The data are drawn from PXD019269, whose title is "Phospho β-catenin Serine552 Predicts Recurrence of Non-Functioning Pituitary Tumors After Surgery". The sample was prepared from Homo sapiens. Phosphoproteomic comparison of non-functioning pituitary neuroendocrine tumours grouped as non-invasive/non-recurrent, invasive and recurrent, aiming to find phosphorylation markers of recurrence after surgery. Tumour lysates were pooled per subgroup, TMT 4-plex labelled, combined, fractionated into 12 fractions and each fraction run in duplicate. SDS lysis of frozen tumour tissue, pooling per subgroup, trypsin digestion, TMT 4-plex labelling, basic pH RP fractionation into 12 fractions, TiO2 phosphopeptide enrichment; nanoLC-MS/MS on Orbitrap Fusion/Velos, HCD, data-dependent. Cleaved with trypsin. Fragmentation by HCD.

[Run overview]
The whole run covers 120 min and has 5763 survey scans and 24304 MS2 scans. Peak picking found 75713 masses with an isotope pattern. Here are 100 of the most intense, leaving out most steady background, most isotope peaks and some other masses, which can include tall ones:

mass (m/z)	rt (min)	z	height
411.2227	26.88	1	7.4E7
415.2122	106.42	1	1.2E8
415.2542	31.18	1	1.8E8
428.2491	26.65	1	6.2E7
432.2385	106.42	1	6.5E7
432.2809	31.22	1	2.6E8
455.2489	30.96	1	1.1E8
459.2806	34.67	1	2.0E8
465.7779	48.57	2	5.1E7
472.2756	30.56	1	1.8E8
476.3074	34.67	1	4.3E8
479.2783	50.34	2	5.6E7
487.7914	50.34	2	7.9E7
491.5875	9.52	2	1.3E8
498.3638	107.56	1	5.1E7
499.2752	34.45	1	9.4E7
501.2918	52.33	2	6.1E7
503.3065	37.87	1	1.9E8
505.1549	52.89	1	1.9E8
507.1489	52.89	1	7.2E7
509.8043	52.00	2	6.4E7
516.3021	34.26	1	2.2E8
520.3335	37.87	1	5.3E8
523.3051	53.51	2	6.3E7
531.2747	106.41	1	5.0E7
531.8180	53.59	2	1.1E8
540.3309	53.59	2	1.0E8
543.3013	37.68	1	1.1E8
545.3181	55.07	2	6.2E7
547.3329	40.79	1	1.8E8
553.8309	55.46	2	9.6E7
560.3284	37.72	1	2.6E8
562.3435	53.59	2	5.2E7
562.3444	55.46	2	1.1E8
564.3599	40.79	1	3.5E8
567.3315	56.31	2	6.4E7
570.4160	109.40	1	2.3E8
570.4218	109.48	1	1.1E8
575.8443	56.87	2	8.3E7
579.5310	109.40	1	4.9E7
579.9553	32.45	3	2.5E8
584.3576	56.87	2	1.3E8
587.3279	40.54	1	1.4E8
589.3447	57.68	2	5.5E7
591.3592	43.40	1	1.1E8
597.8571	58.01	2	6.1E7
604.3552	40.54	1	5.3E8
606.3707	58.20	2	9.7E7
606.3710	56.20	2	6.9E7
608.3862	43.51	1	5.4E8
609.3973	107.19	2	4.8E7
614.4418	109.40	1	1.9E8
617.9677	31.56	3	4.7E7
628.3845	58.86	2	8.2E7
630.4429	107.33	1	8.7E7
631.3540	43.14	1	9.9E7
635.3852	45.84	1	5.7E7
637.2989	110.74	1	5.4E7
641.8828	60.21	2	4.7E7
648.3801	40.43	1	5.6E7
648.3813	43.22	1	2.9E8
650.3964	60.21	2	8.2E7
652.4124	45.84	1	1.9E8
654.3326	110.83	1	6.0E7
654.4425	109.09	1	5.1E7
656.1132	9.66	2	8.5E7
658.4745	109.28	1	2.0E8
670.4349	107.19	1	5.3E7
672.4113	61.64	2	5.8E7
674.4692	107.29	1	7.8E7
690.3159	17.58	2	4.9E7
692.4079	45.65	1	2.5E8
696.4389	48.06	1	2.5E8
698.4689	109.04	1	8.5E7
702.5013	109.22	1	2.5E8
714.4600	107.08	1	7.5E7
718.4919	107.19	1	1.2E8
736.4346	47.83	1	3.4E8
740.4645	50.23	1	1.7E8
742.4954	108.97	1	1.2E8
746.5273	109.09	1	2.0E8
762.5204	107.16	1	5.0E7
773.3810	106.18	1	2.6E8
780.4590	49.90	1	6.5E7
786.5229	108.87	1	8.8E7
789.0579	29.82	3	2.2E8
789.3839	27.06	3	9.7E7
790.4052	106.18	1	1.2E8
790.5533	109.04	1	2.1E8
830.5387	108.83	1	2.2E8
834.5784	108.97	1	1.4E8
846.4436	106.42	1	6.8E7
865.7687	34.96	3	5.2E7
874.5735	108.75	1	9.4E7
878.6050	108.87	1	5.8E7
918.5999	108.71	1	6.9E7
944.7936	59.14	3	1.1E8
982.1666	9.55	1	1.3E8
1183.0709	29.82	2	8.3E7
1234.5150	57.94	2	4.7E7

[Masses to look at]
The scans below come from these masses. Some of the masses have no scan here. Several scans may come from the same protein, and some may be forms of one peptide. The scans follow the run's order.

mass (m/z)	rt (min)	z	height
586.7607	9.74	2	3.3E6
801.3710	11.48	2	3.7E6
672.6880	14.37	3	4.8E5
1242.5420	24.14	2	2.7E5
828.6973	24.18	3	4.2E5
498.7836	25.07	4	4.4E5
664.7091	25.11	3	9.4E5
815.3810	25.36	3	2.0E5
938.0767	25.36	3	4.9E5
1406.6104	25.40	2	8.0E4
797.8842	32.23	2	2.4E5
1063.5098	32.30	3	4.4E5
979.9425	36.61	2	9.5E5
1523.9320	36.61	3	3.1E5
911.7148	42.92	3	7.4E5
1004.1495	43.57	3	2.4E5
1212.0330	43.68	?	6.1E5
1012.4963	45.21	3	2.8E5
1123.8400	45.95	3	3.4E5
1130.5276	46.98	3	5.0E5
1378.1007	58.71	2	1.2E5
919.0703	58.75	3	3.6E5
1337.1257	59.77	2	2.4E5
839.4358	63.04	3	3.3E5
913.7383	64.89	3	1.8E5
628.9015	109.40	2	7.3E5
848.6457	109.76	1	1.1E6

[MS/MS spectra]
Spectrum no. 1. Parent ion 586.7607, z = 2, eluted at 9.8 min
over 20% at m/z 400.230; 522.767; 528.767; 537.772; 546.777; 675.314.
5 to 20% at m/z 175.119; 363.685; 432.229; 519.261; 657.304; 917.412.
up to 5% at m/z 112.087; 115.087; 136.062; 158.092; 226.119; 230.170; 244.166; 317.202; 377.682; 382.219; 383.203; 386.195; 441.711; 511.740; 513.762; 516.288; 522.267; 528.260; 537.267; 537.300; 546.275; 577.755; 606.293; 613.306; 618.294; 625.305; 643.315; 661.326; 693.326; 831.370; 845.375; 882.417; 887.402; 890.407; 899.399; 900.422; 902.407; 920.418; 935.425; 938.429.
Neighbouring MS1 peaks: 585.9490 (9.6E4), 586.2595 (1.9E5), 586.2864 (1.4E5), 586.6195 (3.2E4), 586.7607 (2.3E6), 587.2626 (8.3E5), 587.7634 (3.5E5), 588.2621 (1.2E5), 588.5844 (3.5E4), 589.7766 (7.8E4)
Annotation: y1 = 175.119, y3 = 400.230, b1 = 317.202, b2 = 432.229, b3 = 519.261, b4 = 606.293, y1-NH3 = 158.092, y3-H2O = 382.219, y3-NH3 = 383.203, y6-H3PO4 = 643.315, b5-H3PO4 = 675.314, b7-H3PO4 = 900.422, p-H3PO4 2+ = 537.772, p-H2O 2+ = 577.755, int(PQ) = 226.119, immonium R-NH3 = 112.087, intact tag = 230.170
Peptide candidates:
#1 [TMT6plex]-SDSSS[Phospho]PQR | 99%

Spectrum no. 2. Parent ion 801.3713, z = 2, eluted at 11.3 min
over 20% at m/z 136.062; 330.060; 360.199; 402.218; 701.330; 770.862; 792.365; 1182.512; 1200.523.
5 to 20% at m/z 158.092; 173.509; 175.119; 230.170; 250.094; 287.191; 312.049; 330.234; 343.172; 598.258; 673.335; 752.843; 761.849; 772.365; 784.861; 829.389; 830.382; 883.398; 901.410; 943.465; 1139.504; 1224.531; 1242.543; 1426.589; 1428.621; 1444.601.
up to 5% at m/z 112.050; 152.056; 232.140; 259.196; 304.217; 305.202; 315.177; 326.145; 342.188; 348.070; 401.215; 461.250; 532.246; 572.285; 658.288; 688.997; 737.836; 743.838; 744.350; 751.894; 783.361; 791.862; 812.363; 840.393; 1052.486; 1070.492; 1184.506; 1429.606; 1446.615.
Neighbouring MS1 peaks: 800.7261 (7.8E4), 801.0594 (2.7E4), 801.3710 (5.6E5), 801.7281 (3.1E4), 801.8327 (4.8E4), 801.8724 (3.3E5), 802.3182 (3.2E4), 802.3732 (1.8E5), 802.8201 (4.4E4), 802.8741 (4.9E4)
Annotation: y1 = 175.119, y2 = 232.140, y3 = 360.199, y5 = 532.246, y8 = 830.382, y9 = 901.410, y12 = 1200.523, b1 = 287.191, b2 = 402.218, b4 = 572.285, b5 = 701.330, b6 = 772.365, b7 = 829.389, b9 = 1070.492, b11 = 1242.543, y1-NH3 = 158.092, y3-H2O = 342.188, y3-NH3 = 343.172, y8-H2O = 812.363, y9-H2O = 883.398, y12-H2O = 1182.512, b9-H2O = 1052.486, b11-H2O = 1224.531, a1 = 259.196, a5 = 673.335, p-H2O 2+ = 792.365, intact tag = 230.170
Peptide candidates:
#1 [TMT6plex]-GDP[Oxidation]GEAGP[Oxidation]QGDQGR | 75%

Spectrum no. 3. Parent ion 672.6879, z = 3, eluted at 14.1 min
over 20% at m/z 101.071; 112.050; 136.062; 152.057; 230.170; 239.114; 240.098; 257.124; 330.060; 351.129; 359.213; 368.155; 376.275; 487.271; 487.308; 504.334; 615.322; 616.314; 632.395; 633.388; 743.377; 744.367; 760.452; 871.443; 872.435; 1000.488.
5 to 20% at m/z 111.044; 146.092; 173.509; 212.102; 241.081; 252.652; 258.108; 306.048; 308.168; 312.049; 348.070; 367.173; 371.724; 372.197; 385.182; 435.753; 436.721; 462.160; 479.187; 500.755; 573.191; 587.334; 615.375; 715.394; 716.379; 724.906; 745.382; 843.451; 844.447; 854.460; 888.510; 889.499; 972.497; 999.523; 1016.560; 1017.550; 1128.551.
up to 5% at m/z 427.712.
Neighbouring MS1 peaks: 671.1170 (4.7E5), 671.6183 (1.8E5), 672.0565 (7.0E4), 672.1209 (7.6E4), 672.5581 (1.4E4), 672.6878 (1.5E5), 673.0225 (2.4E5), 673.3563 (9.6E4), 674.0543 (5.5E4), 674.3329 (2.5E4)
Annotation: y1 = 376.275, y2 = 504.334, y3 = 632.395, y4 = 760.452, y5 = 888.510, y6 = 1016.560, b1 = 359.213, b2 = 487.271, b3 = 615.322, b4 = 743.377, b5 = 872.435, b6 = 1000.488, b7 = 1128.551, y2-NH3 = 487.308, a3 = 587.334, a4 = 715.394, a6 = 972.497, int(QQQ) = 385.182, immonium Q = 101.071, intact tag = 230.170
Peptide candidates:
#1 [TMT6plex]-EQQQQ[Deamidated]QQQQQQK[TMT6plex] | 55%
#2 [TMT6plex]-EQQQQQ[Deamidated]QQQQQK[TMT6plex] | 25%
#3 [TMT6plex]-EQQQ[Deamidated]QQQQQQQK[TMT6plex] | 10%
The site of the modification is ambiguous.

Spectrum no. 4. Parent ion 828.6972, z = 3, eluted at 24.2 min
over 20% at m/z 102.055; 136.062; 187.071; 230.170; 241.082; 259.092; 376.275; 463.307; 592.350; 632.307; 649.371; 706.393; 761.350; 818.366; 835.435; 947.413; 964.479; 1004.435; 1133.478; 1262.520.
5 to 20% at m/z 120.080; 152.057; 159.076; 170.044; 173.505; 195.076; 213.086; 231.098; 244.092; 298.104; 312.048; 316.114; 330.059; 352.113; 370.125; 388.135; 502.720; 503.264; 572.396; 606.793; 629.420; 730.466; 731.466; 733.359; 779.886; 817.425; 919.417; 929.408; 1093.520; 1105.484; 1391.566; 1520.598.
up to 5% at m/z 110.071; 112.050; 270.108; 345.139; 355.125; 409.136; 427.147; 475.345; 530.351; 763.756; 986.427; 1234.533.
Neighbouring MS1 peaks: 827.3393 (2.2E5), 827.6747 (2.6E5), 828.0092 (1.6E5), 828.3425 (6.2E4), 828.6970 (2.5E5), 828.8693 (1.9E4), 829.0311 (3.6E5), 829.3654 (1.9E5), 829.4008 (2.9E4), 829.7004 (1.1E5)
Annotation: y1 = 376.275, y2 = 463.307, y3 = 592.350, y4 = 649.371, y5 = 706.393, y6 = 835.435, y7 = 964.479, y8 = 1093.520, b3 = 503.264, b4 = 632.307, b5 = 761.350, b6 = 818.366, b7 = 947.413, b8 = 1004.435, b9 = 1133.478, b10 = 1262.520, b11 = 1391.566, b12 = 1520.598, y6-H2O = 817.425, b7-H2O = 929.408, b8-H2O = 986.427, a5 = 733.359, a7 = 919.417, a9 = 1105.484, a10 = 1234.533, int(EG-CO) = 159.076, int(EG) = 187.071, int(EE-CO) = 231.098, int(EE-H2O) = 241.082, int(GEG) = 244.092, int(EE) = 259.092, int(EEG-H2O) = 298.104, int(EEG) = 316.114, int(EEE-H2O) = 370.125, int(EEE) = 388.135, immonium E = 102.055, intact tag = 230.170
Peptide candidates:
#1 [TMT6plex]-GSEEEGEGEEEEEEGGESK[TMT6plex] | 99%

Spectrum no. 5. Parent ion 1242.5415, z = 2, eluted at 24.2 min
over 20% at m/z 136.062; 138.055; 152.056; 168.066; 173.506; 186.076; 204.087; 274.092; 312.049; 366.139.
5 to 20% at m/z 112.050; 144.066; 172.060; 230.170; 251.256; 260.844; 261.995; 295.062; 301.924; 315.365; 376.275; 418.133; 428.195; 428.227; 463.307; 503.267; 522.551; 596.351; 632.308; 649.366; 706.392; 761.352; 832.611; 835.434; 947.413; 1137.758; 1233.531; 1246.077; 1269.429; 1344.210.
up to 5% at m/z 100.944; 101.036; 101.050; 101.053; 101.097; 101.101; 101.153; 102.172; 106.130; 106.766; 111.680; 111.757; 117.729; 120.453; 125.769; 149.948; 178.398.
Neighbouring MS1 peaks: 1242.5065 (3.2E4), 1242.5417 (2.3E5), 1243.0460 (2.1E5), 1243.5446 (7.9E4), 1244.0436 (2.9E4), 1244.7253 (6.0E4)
Same neutral mass as scan 4, at another charge and at about the same time. Shared peaks include that scan's b4, b5, b7, y1, y2, y4, y5 and y6.
Annotation: y1 = 376.275, y2 = 463.307, y4 = 649.366, y5 = 706.392, y6 = 835.434, b3 = 503.267, b4 = 632.308, b5 = 761.352, b7 = 947.413, p-H2O 2+ = 1233.531, intact tag = 230.170
Peptide candidates:
#1 [TMT6plex]-GSEEEGEGEEEEEEGGESK[TMT6plex] | 90%

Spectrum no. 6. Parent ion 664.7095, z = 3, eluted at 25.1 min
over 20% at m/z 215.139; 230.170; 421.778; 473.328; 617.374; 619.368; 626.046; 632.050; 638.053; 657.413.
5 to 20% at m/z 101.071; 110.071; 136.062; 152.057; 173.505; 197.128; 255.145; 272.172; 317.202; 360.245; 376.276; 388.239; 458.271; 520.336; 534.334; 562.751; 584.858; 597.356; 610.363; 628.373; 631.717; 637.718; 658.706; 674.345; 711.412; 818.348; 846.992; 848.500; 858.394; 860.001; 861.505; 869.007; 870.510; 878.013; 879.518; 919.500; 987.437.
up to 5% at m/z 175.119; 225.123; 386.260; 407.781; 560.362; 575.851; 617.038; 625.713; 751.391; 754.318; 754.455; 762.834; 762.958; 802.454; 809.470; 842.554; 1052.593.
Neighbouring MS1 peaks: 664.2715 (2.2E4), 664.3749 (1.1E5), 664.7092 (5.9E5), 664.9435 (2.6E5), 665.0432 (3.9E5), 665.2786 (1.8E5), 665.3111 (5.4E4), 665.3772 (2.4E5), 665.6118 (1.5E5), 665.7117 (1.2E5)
Annotation: y1 = 376.276, y2 = 473.328, y3 = 560.362, y4 = 657.413, b1 = 317.202, b2 = 388.239, b4 = 842.554, b4 2+ = 421.778, b6 2+ = 534.334, b7 2+ = 584.858, y3-NH3 2+ = 272.172, y8-H3PO4 = 1052.593, b7-H2O 2+ = 575.851, b8-H3PO4 2+ = 619.368, b10-H3PO4 2+ = 711.412, b10-H2O 2+ = 751.391, a2 = 360.245, p-H3PO4 3+ = 632.050, p-H2O 3+ = 658.706, immonium Q = 101.071, intact tag = 230.170
Peptide candidates:
#1 [TMT6plex]-SAPK[TMT6plex]PQTS[Phospho]PSPK[TMT6plex] | 90%
#2 [TMT6plex]-SAPK[TMT6plex]PQT[Phospho]SPSPK[TMT6plex] | 5%
The site of the modification is ambiguous.

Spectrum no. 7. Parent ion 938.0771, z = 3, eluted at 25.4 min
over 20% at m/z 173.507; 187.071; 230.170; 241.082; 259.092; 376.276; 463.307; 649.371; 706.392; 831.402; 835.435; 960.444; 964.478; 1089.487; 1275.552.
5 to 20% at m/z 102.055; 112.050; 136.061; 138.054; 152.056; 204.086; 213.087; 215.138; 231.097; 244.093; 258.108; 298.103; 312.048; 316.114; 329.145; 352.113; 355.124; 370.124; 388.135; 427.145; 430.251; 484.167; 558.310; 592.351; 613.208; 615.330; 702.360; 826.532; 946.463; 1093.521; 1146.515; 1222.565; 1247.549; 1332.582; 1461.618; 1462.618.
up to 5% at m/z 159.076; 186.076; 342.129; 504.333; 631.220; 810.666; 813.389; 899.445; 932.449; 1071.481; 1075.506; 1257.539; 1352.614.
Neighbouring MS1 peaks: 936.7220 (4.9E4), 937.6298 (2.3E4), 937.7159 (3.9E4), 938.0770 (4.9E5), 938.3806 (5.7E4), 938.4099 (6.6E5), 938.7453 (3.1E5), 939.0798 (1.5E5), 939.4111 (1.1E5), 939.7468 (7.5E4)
Relative to scan 4, the neutral mass is about 328.14 Da heavier. Recurring here: that scan's y1, y2, y3, y4, y5, y6, y7 and y8. Moved by the same mass: that scan's b3 to 831.402 (b6 here), b4 to 960.444 (b7 here), b5 to 1089.487 (b8 here), b6 to 1146.515 (b9 here), b7 to 1275.552 (b10 here).
Annotation: y1 = 376.276, y2 = 463.307, y3 = 592.351, y4 = 649.371, y5 = 706.392, y6 = 835.435, y7 = 964.478, y8 = 1093.521, y9 = 1222.565, b2 = 430.251, b3 = 558.310, b4 = 615.330, b5 = 702.360, b6 = 831.402, b7 = 960.444, b8 = 1089.487, b9 = 1146.515, b10 = 1275.552, b11 = 1332.582, b12 = 1461.618, y7-H2O = 946.463, y8-H2O = 1075.506, b6-H2O = 813.389, b8-H2O = 1071.481, b10-H2O = 1257.539, a7 = 932.449, int(EG-CO) = 159.076, int(EG) = 187.071, int(EE-CO) = 231.097, int(EE-H2O) = 241.082, int(GEG) = 244.093, int(EQ) = 258.108, int(EE) = 259.092, int(EEG-H2O) = 298.103, int(EEG) = 316.114, int(EEE-H2O) = 370.124, int(EEE) = 388.135, immonium E = 102.055, intact tag = 230.170, b12 M+1 = 1462.618
Peptide candidates:
#1 [TMT6plex]-AEQGSEEEGEGEEEEEEGGESK[TMT6plex] | 99%

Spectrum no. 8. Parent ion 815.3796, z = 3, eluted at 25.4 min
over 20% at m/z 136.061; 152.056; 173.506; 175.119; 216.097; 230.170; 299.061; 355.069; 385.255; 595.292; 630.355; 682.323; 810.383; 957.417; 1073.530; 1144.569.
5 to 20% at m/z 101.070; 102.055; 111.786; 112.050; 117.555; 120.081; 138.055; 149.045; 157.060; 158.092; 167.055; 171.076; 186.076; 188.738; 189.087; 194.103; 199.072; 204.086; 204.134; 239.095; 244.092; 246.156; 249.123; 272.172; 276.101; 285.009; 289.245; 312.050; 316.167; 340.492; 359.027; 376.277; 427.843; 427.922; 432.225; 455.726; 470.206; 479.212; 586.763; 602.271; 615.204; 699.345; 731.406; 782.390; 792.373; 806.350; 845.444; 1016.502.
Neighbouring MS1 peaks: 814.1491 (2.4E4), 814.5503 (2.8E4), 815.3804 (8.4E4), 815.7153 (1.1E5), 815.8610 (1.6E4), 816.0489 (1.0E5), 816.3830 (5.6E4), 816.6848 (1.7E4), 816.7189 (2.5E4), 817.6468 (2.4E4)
Annotation: y1 = 175.119, y3 = 385.255, y6 = 630.355, y7 = 731.406, y8 = 845.444, y10 = 1016.502, y11 = 1073.530, y12 = 1144.569, b2 = 432.225, b3 = 595.292, b4 = 682.323, b5 = 810.383, b6 = 957.417, y1-NH3 = 158.092, b5-H2O = 792.373, a5 = 782.390, int(ST-H2O) = 171.076, int(ST) = 189.087, int(SQ) = 216.097, int(QM[Oxidation]) = 276.101, immonium Q = 101.070, intact tag = 230.170
Peptide candidates:
#1 [TMT6plex]-DSYSQM[Oxidation]QSQAGGNNTGSTPLR | 99%

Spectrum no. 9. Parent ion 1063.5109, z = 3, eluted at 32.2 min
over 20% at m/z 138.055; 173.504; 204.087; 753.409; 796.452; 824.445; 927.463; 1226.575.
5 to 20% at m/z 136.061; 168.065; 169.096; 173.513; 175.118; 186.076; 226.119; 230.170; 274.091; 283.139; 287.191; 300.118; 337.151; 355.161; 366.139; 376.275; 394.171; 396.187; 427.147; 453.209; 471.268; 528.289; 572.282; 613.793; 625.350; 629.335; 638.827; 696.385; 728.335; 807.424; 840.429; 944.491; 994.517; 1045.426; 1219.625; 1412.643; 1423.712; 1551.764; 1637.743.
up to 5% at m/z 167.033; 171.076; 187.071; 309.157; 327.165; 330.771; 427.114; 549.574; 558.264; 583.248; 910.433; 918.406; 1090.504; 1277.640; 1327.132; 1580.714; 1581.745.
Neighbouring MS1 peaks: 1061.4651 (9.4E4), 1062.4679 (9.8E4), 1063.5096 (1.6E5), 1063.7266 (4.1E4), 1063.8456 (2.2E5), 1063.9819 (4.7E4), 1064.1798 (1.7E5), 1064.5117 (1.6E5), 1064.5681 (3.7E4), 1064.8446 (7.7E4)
Annotation: y1 = 175.118, y5 = 471.268, y6 = 528.289, y7 = 629.335, y10 = 927.463, y13 = 1226.575, y13 2+ = 613.793, y15 = 1412.643, y17 = 1580.714, y18 = 1637.743, b1 = 287.191, b5 = 625.350, b6 = 696.385, b7 = 753.409, b8 = 824.445, b10 = 994.517, b12 = 1219.625, b14 = 1423.712, b15 = 1551.764, y10-NH3 = 910.433, a8 = 796.452, int(PA) = 169.096, int(P[Oxidation]G) = 171.076, int(GE) = 187.071, int(PQ) = 226.119, int(GPQ) = 283.139, int(GEP[Oxidation]) = 300.118, int(TGPA) = 327.165, int(PAGE) = 355.161, int(P[Oxidation]GPQ) = 396.187, int(P[Oxidation]GPQG) = 453.209, int(PQGFQ) = 558.264, intact tag = 230.170
Peptide candidates:
#1 [TMT6plex]-GPP[Oxidation]GAAGAP[Oxidation]GPQGFQGPAGEP[Oxidation]GEP[Oxidation]GQTGPAGAR | 70%

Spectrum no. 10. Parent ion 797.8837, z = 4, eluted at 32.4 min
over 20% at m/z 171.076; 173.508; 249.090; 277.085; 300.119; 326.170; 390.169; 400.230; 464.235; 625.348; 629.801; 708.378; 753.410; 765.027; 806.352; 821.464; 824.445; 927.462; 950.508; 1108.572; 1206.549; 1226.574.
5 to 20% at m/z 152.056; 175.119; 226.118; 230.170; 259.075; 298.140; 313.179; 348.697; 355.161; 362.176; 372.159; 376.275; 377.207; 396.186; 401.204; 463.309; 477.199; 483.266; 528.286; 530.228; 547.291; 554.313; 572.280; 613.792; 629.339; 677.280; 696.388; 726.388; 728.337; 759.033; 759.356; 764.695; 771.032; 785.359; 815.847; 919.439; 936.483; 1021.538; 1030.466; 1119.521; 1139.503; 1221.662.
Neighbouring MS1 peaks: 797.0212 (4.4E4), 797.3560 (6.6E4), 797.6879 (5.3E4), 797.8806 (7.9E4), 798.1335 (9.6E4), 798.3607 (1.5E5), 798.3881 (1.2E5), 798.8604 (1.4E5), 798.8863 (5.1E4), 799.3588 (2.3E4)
Annotation: y1 = 175.119, y6 = 528.286, y7 = 629.339, y10 = 927.462, y10 2+ = 464.235, y13 = 1226.574, y13 2+ = 613.792, b4 = 554.313, b5 = 625.348, b6 = 696.388, b7 = 753.410, b8 = 824.445, int(GPA) = 226.118, int(GEP[Oxidation]) = 300.119, int(PAGE) = 355.161, int(P[Oxidation]GPQ) = 396.186, intact tag = 230.170
Peptide candidates:
#1 [TMT6plex]-GPP[Oxidation]GAAGAP[Oxidation]GPQGFQGPAGEP[Oxidation]GEP[Oxidation]GQTGPAGAR | 30%

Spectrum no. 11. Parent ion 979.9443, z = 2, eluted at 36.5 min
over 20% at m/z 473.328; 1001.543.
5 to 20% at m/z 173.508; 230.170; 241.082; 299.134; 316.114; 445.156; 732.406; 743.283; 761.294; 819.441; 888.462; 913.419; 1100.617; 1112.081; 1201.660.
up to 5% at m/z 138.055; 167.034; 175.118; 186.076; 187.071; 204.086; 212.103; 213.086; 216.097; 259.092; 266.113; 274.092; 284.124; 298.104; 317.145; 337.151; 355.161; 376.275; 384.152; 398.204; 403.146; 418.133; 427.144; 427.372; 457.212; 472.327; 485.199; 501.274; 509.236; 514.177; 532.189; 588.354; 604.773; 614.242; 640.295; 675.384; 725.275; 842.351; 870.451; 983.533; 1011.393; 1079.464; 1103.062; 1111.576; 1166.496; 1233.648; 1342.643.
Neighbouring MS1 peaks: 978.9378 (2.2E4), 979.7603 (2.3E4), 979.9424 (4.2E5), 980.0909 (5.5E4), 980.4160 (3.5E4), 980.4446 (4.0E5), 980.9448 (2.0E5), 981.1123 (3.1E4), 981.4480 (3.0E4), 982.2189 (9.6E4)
Annotation: y1 = 376.275, y2 = 473.328, y3 = 588.354, y4 = 675.384, y5 = 732.406, y6 = 819.441, b2 = 259.092, b3 = 316.114, b4 = 445.156, b5 = 532.189, b7 = 761.294, y7-H3PO4 = 888.462, y8-H3PO4 = 1001.543, y8-H3PO4 2+ = 501.274, y9-H3PO4 = 1100.617, y10-H3PO4 = 1201.660, b2-H2O = 241.082, b3-H2O = 298.104, b4-H2O = 427.144, b5-H2O = 514.177, b7-H2O = 743.283, b8-H2O = 842.351, int(EG) = 187.071, int(DP) = 213.086, int(SQ) = 216.097, int(SQT-H2O) = 299.134, int(SQT) = 317.145, int(EGES) = 403.146, intact tag = 230.170
Peptide candidates:
#1 [Acetyl]-SEGESQTVLS[Phospho]SGSDPK[TMT6plex] | 98%

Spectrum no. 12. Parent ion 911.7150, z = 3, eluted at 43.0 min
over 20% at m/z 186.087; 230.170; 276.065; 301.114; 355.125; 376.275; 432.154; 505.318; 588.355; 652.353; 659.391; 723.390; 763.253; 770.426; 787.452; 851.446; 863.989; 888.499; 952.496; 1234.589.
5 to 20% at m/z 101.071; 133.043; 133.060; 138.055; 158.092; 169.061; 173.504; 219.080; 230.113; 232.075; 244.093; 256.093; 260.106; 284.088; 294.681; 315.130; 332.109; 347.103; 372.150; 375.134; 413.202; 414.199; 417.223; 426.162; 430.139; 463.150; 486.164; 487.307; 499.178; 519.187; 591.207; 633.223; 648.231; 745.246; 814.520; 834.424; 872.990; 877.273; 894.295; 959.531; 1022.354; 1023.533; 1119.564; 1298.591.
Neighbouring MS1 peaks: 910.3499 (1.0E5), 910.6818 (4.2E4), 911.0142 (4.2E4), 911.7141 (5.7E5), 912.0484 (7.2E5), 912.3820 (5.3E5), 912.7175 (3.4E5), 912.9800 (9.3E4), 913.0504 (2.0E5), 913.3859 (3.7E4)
Annotation: y1 = 376.275, y2 = 505.318, y3 = 652.353, y4 = 723.390, y5 = 851.446, y6 = 952.496, y7 = 1023.533, y9 = 1298.591, b2 = 186.087, b3 = 301.114, b4 = 432.154, b5 = 519.187, b6 = 648.231, b7 = 763.253, b8 = 894.295, b9 = 1022.354, y2-H2O = 487.307, y3-CH4SO = 588.355, y4-CH4SO = 659.391, y5-CH4SO = 787.452, y5-NH3 = 834.424, y5-H2O 2+ = 417.223, y6-CH4SO = 888.499, y7-CH4SO = 959.531, y8-CH4SO = 1119.564, y9-CH4SO = 1234.589, b2-NH3 = 169.061, b3-NH3 = 284.088, b7-H2O = 745.246, b8-NH3 = 877.273, a2 = 158.092, int(MS) = 219.080, int(TQ) = 230.113, int(C[Carbamidomethyl]A) = 232.075, int(QD) = 244.093, int(MQ) = 260.106, int(DC[Carbamidomethyl]) = 276.065, int(QDA) = 315.130, int(SED) = 332.109, int(DC[Carbamidomethyl]A) = 347.103, int(QQD) = 372.150, int(DMQ) = 375.134, int(QDAV) = 414.199, int(DMSE) = 463.150, immonium Q = 101.071, immonium C(cam) = 133.043, intact tag = 230.170
Peptide candidates:
#1 NADMSEDMQQDAVDC[Carbamidomethyl]ATQAM[Oxidation]EK[TMT6plex] | 99%

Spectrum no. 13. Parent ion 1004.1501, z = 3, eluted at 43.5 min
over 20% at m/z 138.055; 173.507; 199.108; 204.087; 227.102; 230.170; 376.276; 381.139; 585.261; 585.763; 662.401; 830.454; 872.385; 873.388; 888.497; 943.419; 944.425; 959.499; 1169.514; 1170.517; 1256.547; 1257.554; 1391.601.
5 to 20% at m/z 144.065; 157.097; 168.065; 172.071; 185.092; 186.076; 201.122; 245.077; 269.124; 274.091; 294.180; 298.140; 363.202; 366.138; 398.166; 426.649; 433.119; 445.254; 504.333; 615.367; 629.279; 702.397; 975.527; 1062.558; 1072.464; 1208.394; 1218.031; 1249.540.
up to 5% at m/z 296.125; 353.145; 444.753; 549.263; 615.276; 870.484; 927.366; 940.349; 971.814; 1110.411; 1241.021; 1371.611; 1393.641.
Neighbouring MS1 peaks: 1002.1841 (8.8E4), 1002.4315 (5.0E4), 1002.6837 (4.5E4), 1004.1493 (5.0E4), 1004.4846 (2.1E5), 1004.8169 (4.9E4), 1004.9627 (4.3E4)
Annotation: y1 = 376.276, y2 = 504.333, y4 = 662.401, y6 = 888.497, y6 2+ = 444.753, y7 = 975.527, y8 = 1062.558, b4 = 615.367, b5 = 702.397, b6 = 830.454, b7 = 959.499, b11 = 1391.601, y6-H2O = 870.484, int(SDDD) = 433.119, intact tag = 230.170, y6 2+ M+1 = 445.254
Peptide candidates:
#1 [TMT6plex]-GLNTSQESDDDILDESSSPEGTQK[TMT6plex] | 99%

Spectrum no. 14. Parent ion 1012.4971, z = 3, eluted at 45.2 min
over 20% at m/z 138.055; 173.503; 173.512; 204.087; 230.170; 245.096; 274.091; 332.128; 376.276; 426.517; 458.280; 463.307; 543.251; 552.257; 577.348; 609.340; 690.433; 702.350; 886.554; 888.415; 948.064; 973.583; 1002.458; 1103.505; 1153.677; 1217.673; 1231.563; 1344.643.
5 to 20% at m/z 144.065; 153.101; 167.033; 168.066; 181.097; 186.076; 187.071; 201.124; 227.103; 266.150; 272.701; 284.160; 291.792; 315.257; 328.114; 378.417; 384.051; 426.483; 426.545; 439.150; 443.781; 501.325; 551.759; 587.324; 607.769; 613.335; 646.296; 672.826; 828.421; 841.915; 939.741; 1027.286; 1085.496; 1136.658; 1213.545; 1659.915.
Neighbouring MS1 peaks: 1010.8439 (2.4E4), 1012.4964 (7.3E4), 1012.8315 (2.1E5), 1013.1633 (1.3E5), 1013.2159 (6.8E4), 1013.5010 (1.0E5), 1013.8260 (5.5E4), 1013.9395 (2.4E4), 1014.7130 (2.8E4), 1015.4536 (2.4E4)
Annotation: y1 = 376.276, y2 = 463.307, y3 = 577.348, y4 = 690.433, y6 = 886.554, y6 2+ = 443.781, y7 = 973.583, y9 = 1217.673, y9 2+ = 609.340, b2 = 458.280, b3 = 587.324, b4 = 702.350, b6 = 888.415, b7 = 1002.458, b8 = 1103.505, b9 = 1231.563, b10 = 1344.643, y9-CH4SO = 1153.677, b8-H2O = 1085.496, b9-H2O = 1213.545, a1 = 315.257, int(GE) = 187.071, int(EP) = 227.103, int(PM[Oxidation]) = 245.096, int(SPV-H2O) = 266.150, int(SPV) = 284.160, int(PM[Oxidation]S) = 332.128, intact tag = 230.170
Peptide candidates:
#1 [TMT6plex]-IDEDGENTQIEDTEPM[Oxidation]SPVLNSK[TMT6plex] | 99%

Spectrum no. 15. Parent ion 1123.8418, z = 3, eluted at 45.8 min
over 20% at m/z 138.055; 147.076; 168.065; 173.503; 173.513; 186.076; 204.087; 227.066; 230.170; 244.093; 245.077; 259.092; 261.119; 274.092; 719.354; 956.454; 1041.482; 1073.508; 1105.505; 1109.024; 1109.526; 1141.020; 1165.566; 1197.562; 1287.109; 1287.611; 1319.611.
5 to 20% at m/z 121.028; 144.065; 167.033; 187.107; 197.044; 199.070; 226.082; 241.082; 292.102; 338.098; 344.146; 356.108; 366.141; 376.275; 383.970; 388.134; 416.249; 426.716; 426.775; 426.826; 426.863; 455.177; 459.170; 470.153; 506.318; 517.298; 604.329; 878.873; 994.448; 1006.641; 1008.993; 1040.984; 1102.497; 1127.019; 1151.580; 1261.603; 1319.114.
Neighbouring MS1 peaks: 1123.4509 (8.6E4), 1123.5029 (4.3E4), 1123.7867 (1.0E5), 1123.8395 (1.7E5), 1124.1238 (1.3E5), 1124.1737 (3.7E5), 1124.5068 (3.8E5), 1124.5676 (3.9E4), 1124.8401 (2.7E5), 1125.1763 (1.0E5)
Annotation: y1 = 147.076, y2 = 261.119, b1 = 416.249, b2 = 517.298, b3 = 604.329, b4 = 719.354, b6 = 994.448, b14 2+ = 1040.984, b15 2+ = 1105.505, b16 2+ = 1141.020, b17 2+ = 1197.562, b18 2+ = 1261.603, b19 2+ = 1319.114, y2-NH3 = 244.093, b8-CH4SO = 1102.497, int(DVE) = 344.146, int(DVED) = 459.170, intact tag = 230.170, b19 2+ M+1 = 1319.611
Peptide candidates:
#1 [TMT6plex]-WTSDM[Oxidation]QGDGEEQNK[TMT6plex]EALQDVEDENQ | 99%

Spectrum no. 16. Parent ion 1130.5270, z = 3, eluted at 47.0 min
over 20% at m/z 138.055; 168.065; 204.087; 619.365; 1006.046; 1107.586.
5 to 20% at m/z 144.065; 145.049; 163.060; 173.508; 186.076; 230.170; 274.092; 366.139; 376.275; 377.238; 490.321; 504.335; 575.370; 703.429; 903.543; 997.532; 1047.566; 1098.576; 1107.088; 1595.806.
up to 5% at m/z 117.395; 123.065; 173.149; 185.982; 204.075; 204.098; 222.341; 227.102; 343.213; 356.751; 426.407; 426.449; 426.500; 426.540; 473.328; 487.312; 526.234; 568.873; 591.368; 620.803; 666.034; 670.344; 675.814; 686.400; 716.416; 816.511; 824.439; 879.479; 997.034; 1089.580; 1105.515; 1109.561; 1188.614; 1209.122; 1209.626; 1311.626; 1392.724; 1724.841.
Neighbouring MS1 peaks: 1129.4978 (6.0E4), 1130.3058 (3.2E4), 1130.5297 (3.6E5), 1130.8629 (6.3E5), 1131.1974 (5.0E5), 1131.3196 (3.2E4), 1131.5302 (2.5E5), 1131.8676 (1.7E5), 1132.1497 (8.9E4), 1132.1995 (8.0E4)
Annotation: y1 = 376.275, y2 = 504.335, y3 = 575.370, y4 = 703.429, y5 = 816.511, y6 = 903.543, y10 = 1392.724, b1 = 377.238, b2 = 490.321, b3 = 619.365, b4 = 716.416, b5 = 879.479, y4-NH3 = 686.400, a3 = 591.368, ox HexNAc fragment = 138.055, ox HexNAc fragment = 144.065, ox HexNAc-2H2O = 168.065, ox HexNAc-H2O = 186.076, ox HexNAc = 204.087, ox HexHexNAc = 366.139, Y0 2+ = 1006.046, Y1 2+ = 1107.586, Y2 2+ = 1209.122, int(EP) = 227.102, intact tag = 230.170
Peptide candidates:
#1 [TMT6plex]-FLEPYN[Glycan:HexNAc2Hex6]DSIQAQK[TMT6plex] | 90%

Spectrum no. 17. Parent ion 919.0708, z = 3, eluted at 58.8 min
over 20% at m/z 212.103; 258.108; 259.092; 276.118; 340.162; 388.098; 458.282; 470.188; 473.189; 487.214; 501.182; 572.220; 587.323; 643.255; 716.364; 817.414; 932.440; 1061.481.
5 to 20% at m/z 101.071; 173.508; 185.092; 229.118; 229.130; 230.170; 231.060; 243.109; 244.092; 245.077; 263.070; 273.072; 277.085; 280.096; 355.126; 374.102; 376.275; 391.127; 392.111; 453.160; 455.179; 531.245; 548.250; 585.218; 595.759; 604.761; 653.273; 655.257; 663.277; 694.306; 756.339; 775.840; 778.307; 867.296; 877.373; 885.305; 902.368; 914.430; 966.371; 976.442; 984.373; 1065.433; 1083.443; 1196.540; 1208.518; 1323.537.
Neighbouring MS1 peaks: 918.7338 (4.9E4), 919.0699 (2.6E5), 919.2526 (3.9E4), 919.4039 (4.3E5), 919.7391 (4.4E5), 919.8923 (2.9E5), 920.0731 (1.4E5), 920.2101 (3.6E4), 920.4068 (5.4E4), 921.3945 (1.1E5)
Annotation: y2 = 276.118, y4 = 487.214, b2 = 458.282, b3 = 587.323, b4 = 716.364, b5 = 817.414, b6 = 932.440, b7 = 1061.481, b8 = 1208.518, b9 = 1323.537, y2-H2O = 258.108, y2-NH3 = 259.092, y4-NH3 = 470.188, y5-NH3 = 585.218, b6-H2O = 914.430, int(PNQ) = 340.162, int(DEM[Oxidation]-H2O) = 374.102, int(M[Oxidation]DQ) = 391.127, int(DEM[Oxidation]) = 392.111, immonium Q = 101.071, intact tag = 230.170
Peptide candidates:
#1 [TMT6plex]-EVEETDEM[Oxidation]DQVELVDFDPNQE | 99%

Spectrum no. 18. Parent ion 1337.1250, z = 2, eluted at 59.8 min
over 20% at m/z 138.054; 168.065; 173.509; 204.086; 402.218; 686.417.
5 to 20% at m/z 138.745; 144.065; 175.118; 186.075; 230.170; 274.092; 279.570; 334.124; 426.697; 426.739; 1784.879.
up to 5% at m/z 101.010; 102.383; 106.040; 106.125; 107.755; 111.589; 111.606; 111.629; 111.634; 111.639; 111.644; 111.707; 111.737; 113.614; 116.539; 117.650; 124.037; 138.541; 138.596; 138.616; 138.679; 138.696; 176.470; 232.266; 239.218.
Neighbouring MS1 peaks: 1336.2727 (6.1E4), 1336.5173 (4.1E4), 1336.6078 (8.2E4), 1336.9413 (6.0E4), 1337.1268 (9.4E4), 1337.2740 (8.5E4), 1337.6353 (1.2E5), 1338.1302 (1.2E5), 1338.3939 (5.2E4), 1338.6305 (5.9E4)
Annotation: none
Peptide candidates: unassigned

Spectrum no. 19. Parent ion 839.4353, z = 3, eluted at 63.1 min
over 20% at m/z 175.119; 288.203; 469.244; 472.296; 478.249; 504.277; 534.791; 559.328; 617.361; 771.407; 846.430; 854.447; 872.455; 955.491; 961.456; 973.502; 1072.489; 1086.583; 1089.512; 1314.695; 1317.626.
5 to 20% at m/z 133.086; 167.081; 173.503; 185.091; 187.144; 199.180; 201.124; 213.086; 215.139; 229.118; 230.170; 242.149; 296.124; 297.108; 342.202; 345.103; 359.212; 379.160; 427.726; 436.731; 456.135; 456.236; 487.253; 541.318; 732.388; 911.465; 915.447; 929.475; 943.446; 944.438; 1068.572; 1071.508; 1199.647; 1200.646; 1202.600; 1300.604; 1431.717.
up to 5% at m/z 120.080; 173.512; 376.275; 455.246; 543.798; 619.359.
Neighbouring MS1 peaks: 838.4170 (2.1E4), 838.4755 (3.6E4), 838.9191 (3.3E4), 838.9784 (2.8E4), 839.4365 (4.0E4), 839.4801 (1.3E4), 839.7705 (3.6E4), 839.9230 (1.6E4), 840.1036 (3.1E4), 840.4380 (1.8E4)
Annotation: y1 = 175.119, y2 = 288.203, y4 = 504.277, y5 = 617.361, y6 = 732.388, y7 = 846.430, y8 = 961.456, y9 = 1089.512, y10 = 1202.600, y11 = 1317.626, b1 = 359.212, b2 = 472.296, b3 = 559.328, b5 = 771.407, b6 = 872.455, b7 = 973.502, b8 = 1086.583, b10 = 1314.695, y4-NH3 = 487.253, y8-H2O = 943.446, y8-NH3 = 944.438, y9-H2O = 1071.508, y9-NH3 = 1072.489, y11-NH3 = 1300.604, b3-H2O = 541.318, b6-H2O = 854.447, b7-H2O = 955.491, b8-H2O = 1068.572, int(SP-H2O) = 167.081, int(SP) = 185.091, int(TL-CO) = 187.144, int(IS) = 201.124, int(PD) = 213.086, int(TL) = 215.139, int(LD) = 229.118, int(LQ) = 242.149, int(LLD) = 342.202, int(N[Deamidated]ND) = 345.103, intact tag = 230.170
Peptide candidates:
#1 [TMT6plex]-EISPDTTLLDLQN[Deamidated]NDISELR | 95%

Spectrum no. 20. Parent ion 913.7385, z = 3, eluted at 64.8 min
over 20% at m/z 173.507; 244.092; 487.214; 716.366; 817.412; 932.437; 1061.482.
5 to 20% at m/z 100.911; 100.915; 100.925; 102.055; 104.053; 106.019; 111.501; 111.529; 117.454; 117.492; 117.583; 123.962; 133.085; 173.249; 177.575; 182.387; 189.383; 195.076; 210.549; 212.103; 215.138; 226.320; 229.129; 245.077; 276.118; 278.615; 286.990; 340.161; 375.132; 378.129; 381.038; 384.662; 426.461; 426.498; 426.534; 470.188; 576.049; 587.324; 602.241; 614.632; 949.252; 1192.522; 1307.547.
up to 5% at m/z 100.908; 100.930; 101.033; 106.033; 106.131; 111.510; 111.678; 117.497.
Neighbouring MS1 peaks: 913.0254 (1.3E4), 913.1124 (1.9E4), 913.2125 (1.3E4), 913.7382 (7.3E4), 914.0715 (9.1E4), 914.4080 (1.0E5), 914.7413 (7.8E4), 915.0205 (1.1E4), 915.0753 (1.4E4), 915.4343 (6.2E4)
Compared with scan 17, this peptide measures about 16.00 Da lighter. Shared peaks include that scan's b3, b4, b5, b6, b7, y2 and y4. Moved by the same mass: scan 17's b8 to 1192.522, b9 to 1307.547.
Annotation: y2 = 276.118, y4 = 487.214, y5 = 602.241, b3 = 587.324, b4 = 716.366, b5 = 817.412, b6 = 932.437, b7 = 1061.482, b8 = 1192.522, b9 = 1307.547, y4-NH3 = 470.188, int(PN) = 212.103, int(DQ) = 244.092, int(DE) = 245.077, int(PNQ) = 340.161, int(MDQ) = 375.132, int(DFD) = 378.129, immonium E = 102.055, immonium M = 104.053
Peptide candidates:
#1 [TMT6plex]-EVEETDEMDQVELVDFDPNQE | 99%

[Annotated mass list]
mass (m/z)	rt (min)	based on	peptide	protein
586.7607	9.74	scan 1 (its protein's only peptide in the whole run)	[TMT6plex]-SDSSS[Phospho]PQR	TCP11L1 (rests on one peptide)
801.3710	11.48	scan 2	[TMT6plex]-GDP[Oxidation]GEAGP[Oxidation]QGDQGR (uncertain)	COL6A1, if the peptide is right
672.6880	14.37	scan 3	[TMT6plex]-EQQQQ[Deamidated]QQQQQQK[TMT6plex] (site uncertain)	ABCF1 (or a close relative)
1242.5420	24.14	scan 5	[TMT6plex]-GSEEEGEGEEEEEEGGESK[TMT6plex]	ABCF1
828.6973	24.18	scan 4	[TMT6plex]-GSEEEGEGEEEEEEGGESK[TMT6plex]	ABCF1
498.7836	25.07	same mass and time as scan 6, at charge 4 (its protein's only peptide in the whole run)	[TMT6plex]-SAPK[TMT6plex]PQTS[Phospho]PSPK[TMT6plex] (site uncertain)	CAP1 (rests on one peptide)
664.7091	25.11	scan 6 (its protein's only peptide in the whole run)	[TMT6plex]-SAPK[TMT6plex]PQTS[Phospho]PSPK[TMT6plex] (site uncertain)	CAP1 (rests on one peptide)
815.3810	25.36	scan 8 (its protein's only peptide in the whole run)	[TMT6plex]-DSYSQM[Oxidation]QSQAGGNNTGSTPLR	ATP9B (rests on one peptide)
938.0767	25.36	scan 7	[TMT6plex]-AEQGSEEEGEGEEEEEEGGESK[TMT6plex]	ABCF1
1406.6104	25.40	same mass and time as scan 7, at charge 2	[TMT6plex]-AEQGSEEEGEGEEEEEEGGESK[TMT6plex]	ABCF1
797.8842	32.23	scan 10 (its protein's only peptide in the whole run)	[TMT6plex]-GPP[Oxidation]GAAGAP[Oxidation]GPQGFQGPAGEP[Oxidation]GEP[Oxidation]GQTGPAGAR (only a guess)	COL1A2, if the peptide is right (rests on one peptide)
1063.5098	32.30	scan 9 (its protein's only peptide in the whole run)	[TMT6plex]-GPP[Oxidation]GAAGAP[Oxidation]GPQGFQGPAGEP[Oxidation]GEP[Oxidation]GQTGPAGAR (uncertain)	COL1A2, if the peptide is right (rests on one peptide)
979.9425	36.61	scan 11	[Acetyl]-SEGESQTVLS[Phospho]SGSDPK[TMT6plex]	NRBP1
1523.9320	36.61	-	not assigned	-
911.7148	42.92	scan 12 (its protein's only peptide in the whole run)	NADMSEDMQQDAVDC[Carbamidomethyl]ATQAM[Oxidation]EK[TMT6plex]	DYNLL2 (rests on one peptide)
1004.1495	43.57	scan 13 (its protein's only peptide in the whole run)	[TMT6plex]-GLNTSQESDDDILDESSSPEGTQK[TMT6plex]	ARHGEF16 (rests on one peptide)
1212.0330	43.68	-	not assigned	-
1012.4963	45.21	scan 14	[TMT6plex]-IDEDGENTQIEDTEPM[Oxidation]SPVLNSK[TMT6plex]	TP53BP1
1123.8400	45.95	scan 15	[TMT6plex]-WTSDM[Oxidation]QGDGEEQNK[TMT6plex]EALQDVEDENQ	YWHAE
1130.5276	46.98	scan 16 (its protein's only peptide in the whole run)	[TMT6plex]-FLEPYN[Glycan:HexNAc2Hex6]DSIQAQK[TMT6plex]	ATP1B2 (rests on one peptide)
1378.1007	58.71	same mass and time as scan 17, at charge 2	[TMT6plex]-EVEETDEM[Oxidation]DQVELVDFDPNQE	DNAJA1
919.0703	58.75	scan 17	[TMT6plex]-EVEETDEM[Oxidation]DQVELVDFDPNQE	DNAJA1
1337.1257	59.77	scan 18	not assigned	-
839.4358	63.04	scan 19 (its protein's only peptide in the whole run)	[TMT6plex]-EISPDTTLLDLQN[Deamidated]NDISELR	BGN (rests on one peptide)
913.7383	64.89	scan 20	[TMT6plex]-EVEETDEMDQVELVDFDPNQE	DNAJA1
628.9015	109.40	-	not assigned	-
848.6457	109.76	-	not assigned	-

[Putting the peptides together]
- Scans 3, 4, 5 and 7: 3 peptides of ATP-binding cassette sub-family F member 1 (ABCF1, Q8NE71). These scans cover residues 63-74 and 224-245 of its 845 residues. 1 of the peptides could also come from a close relative.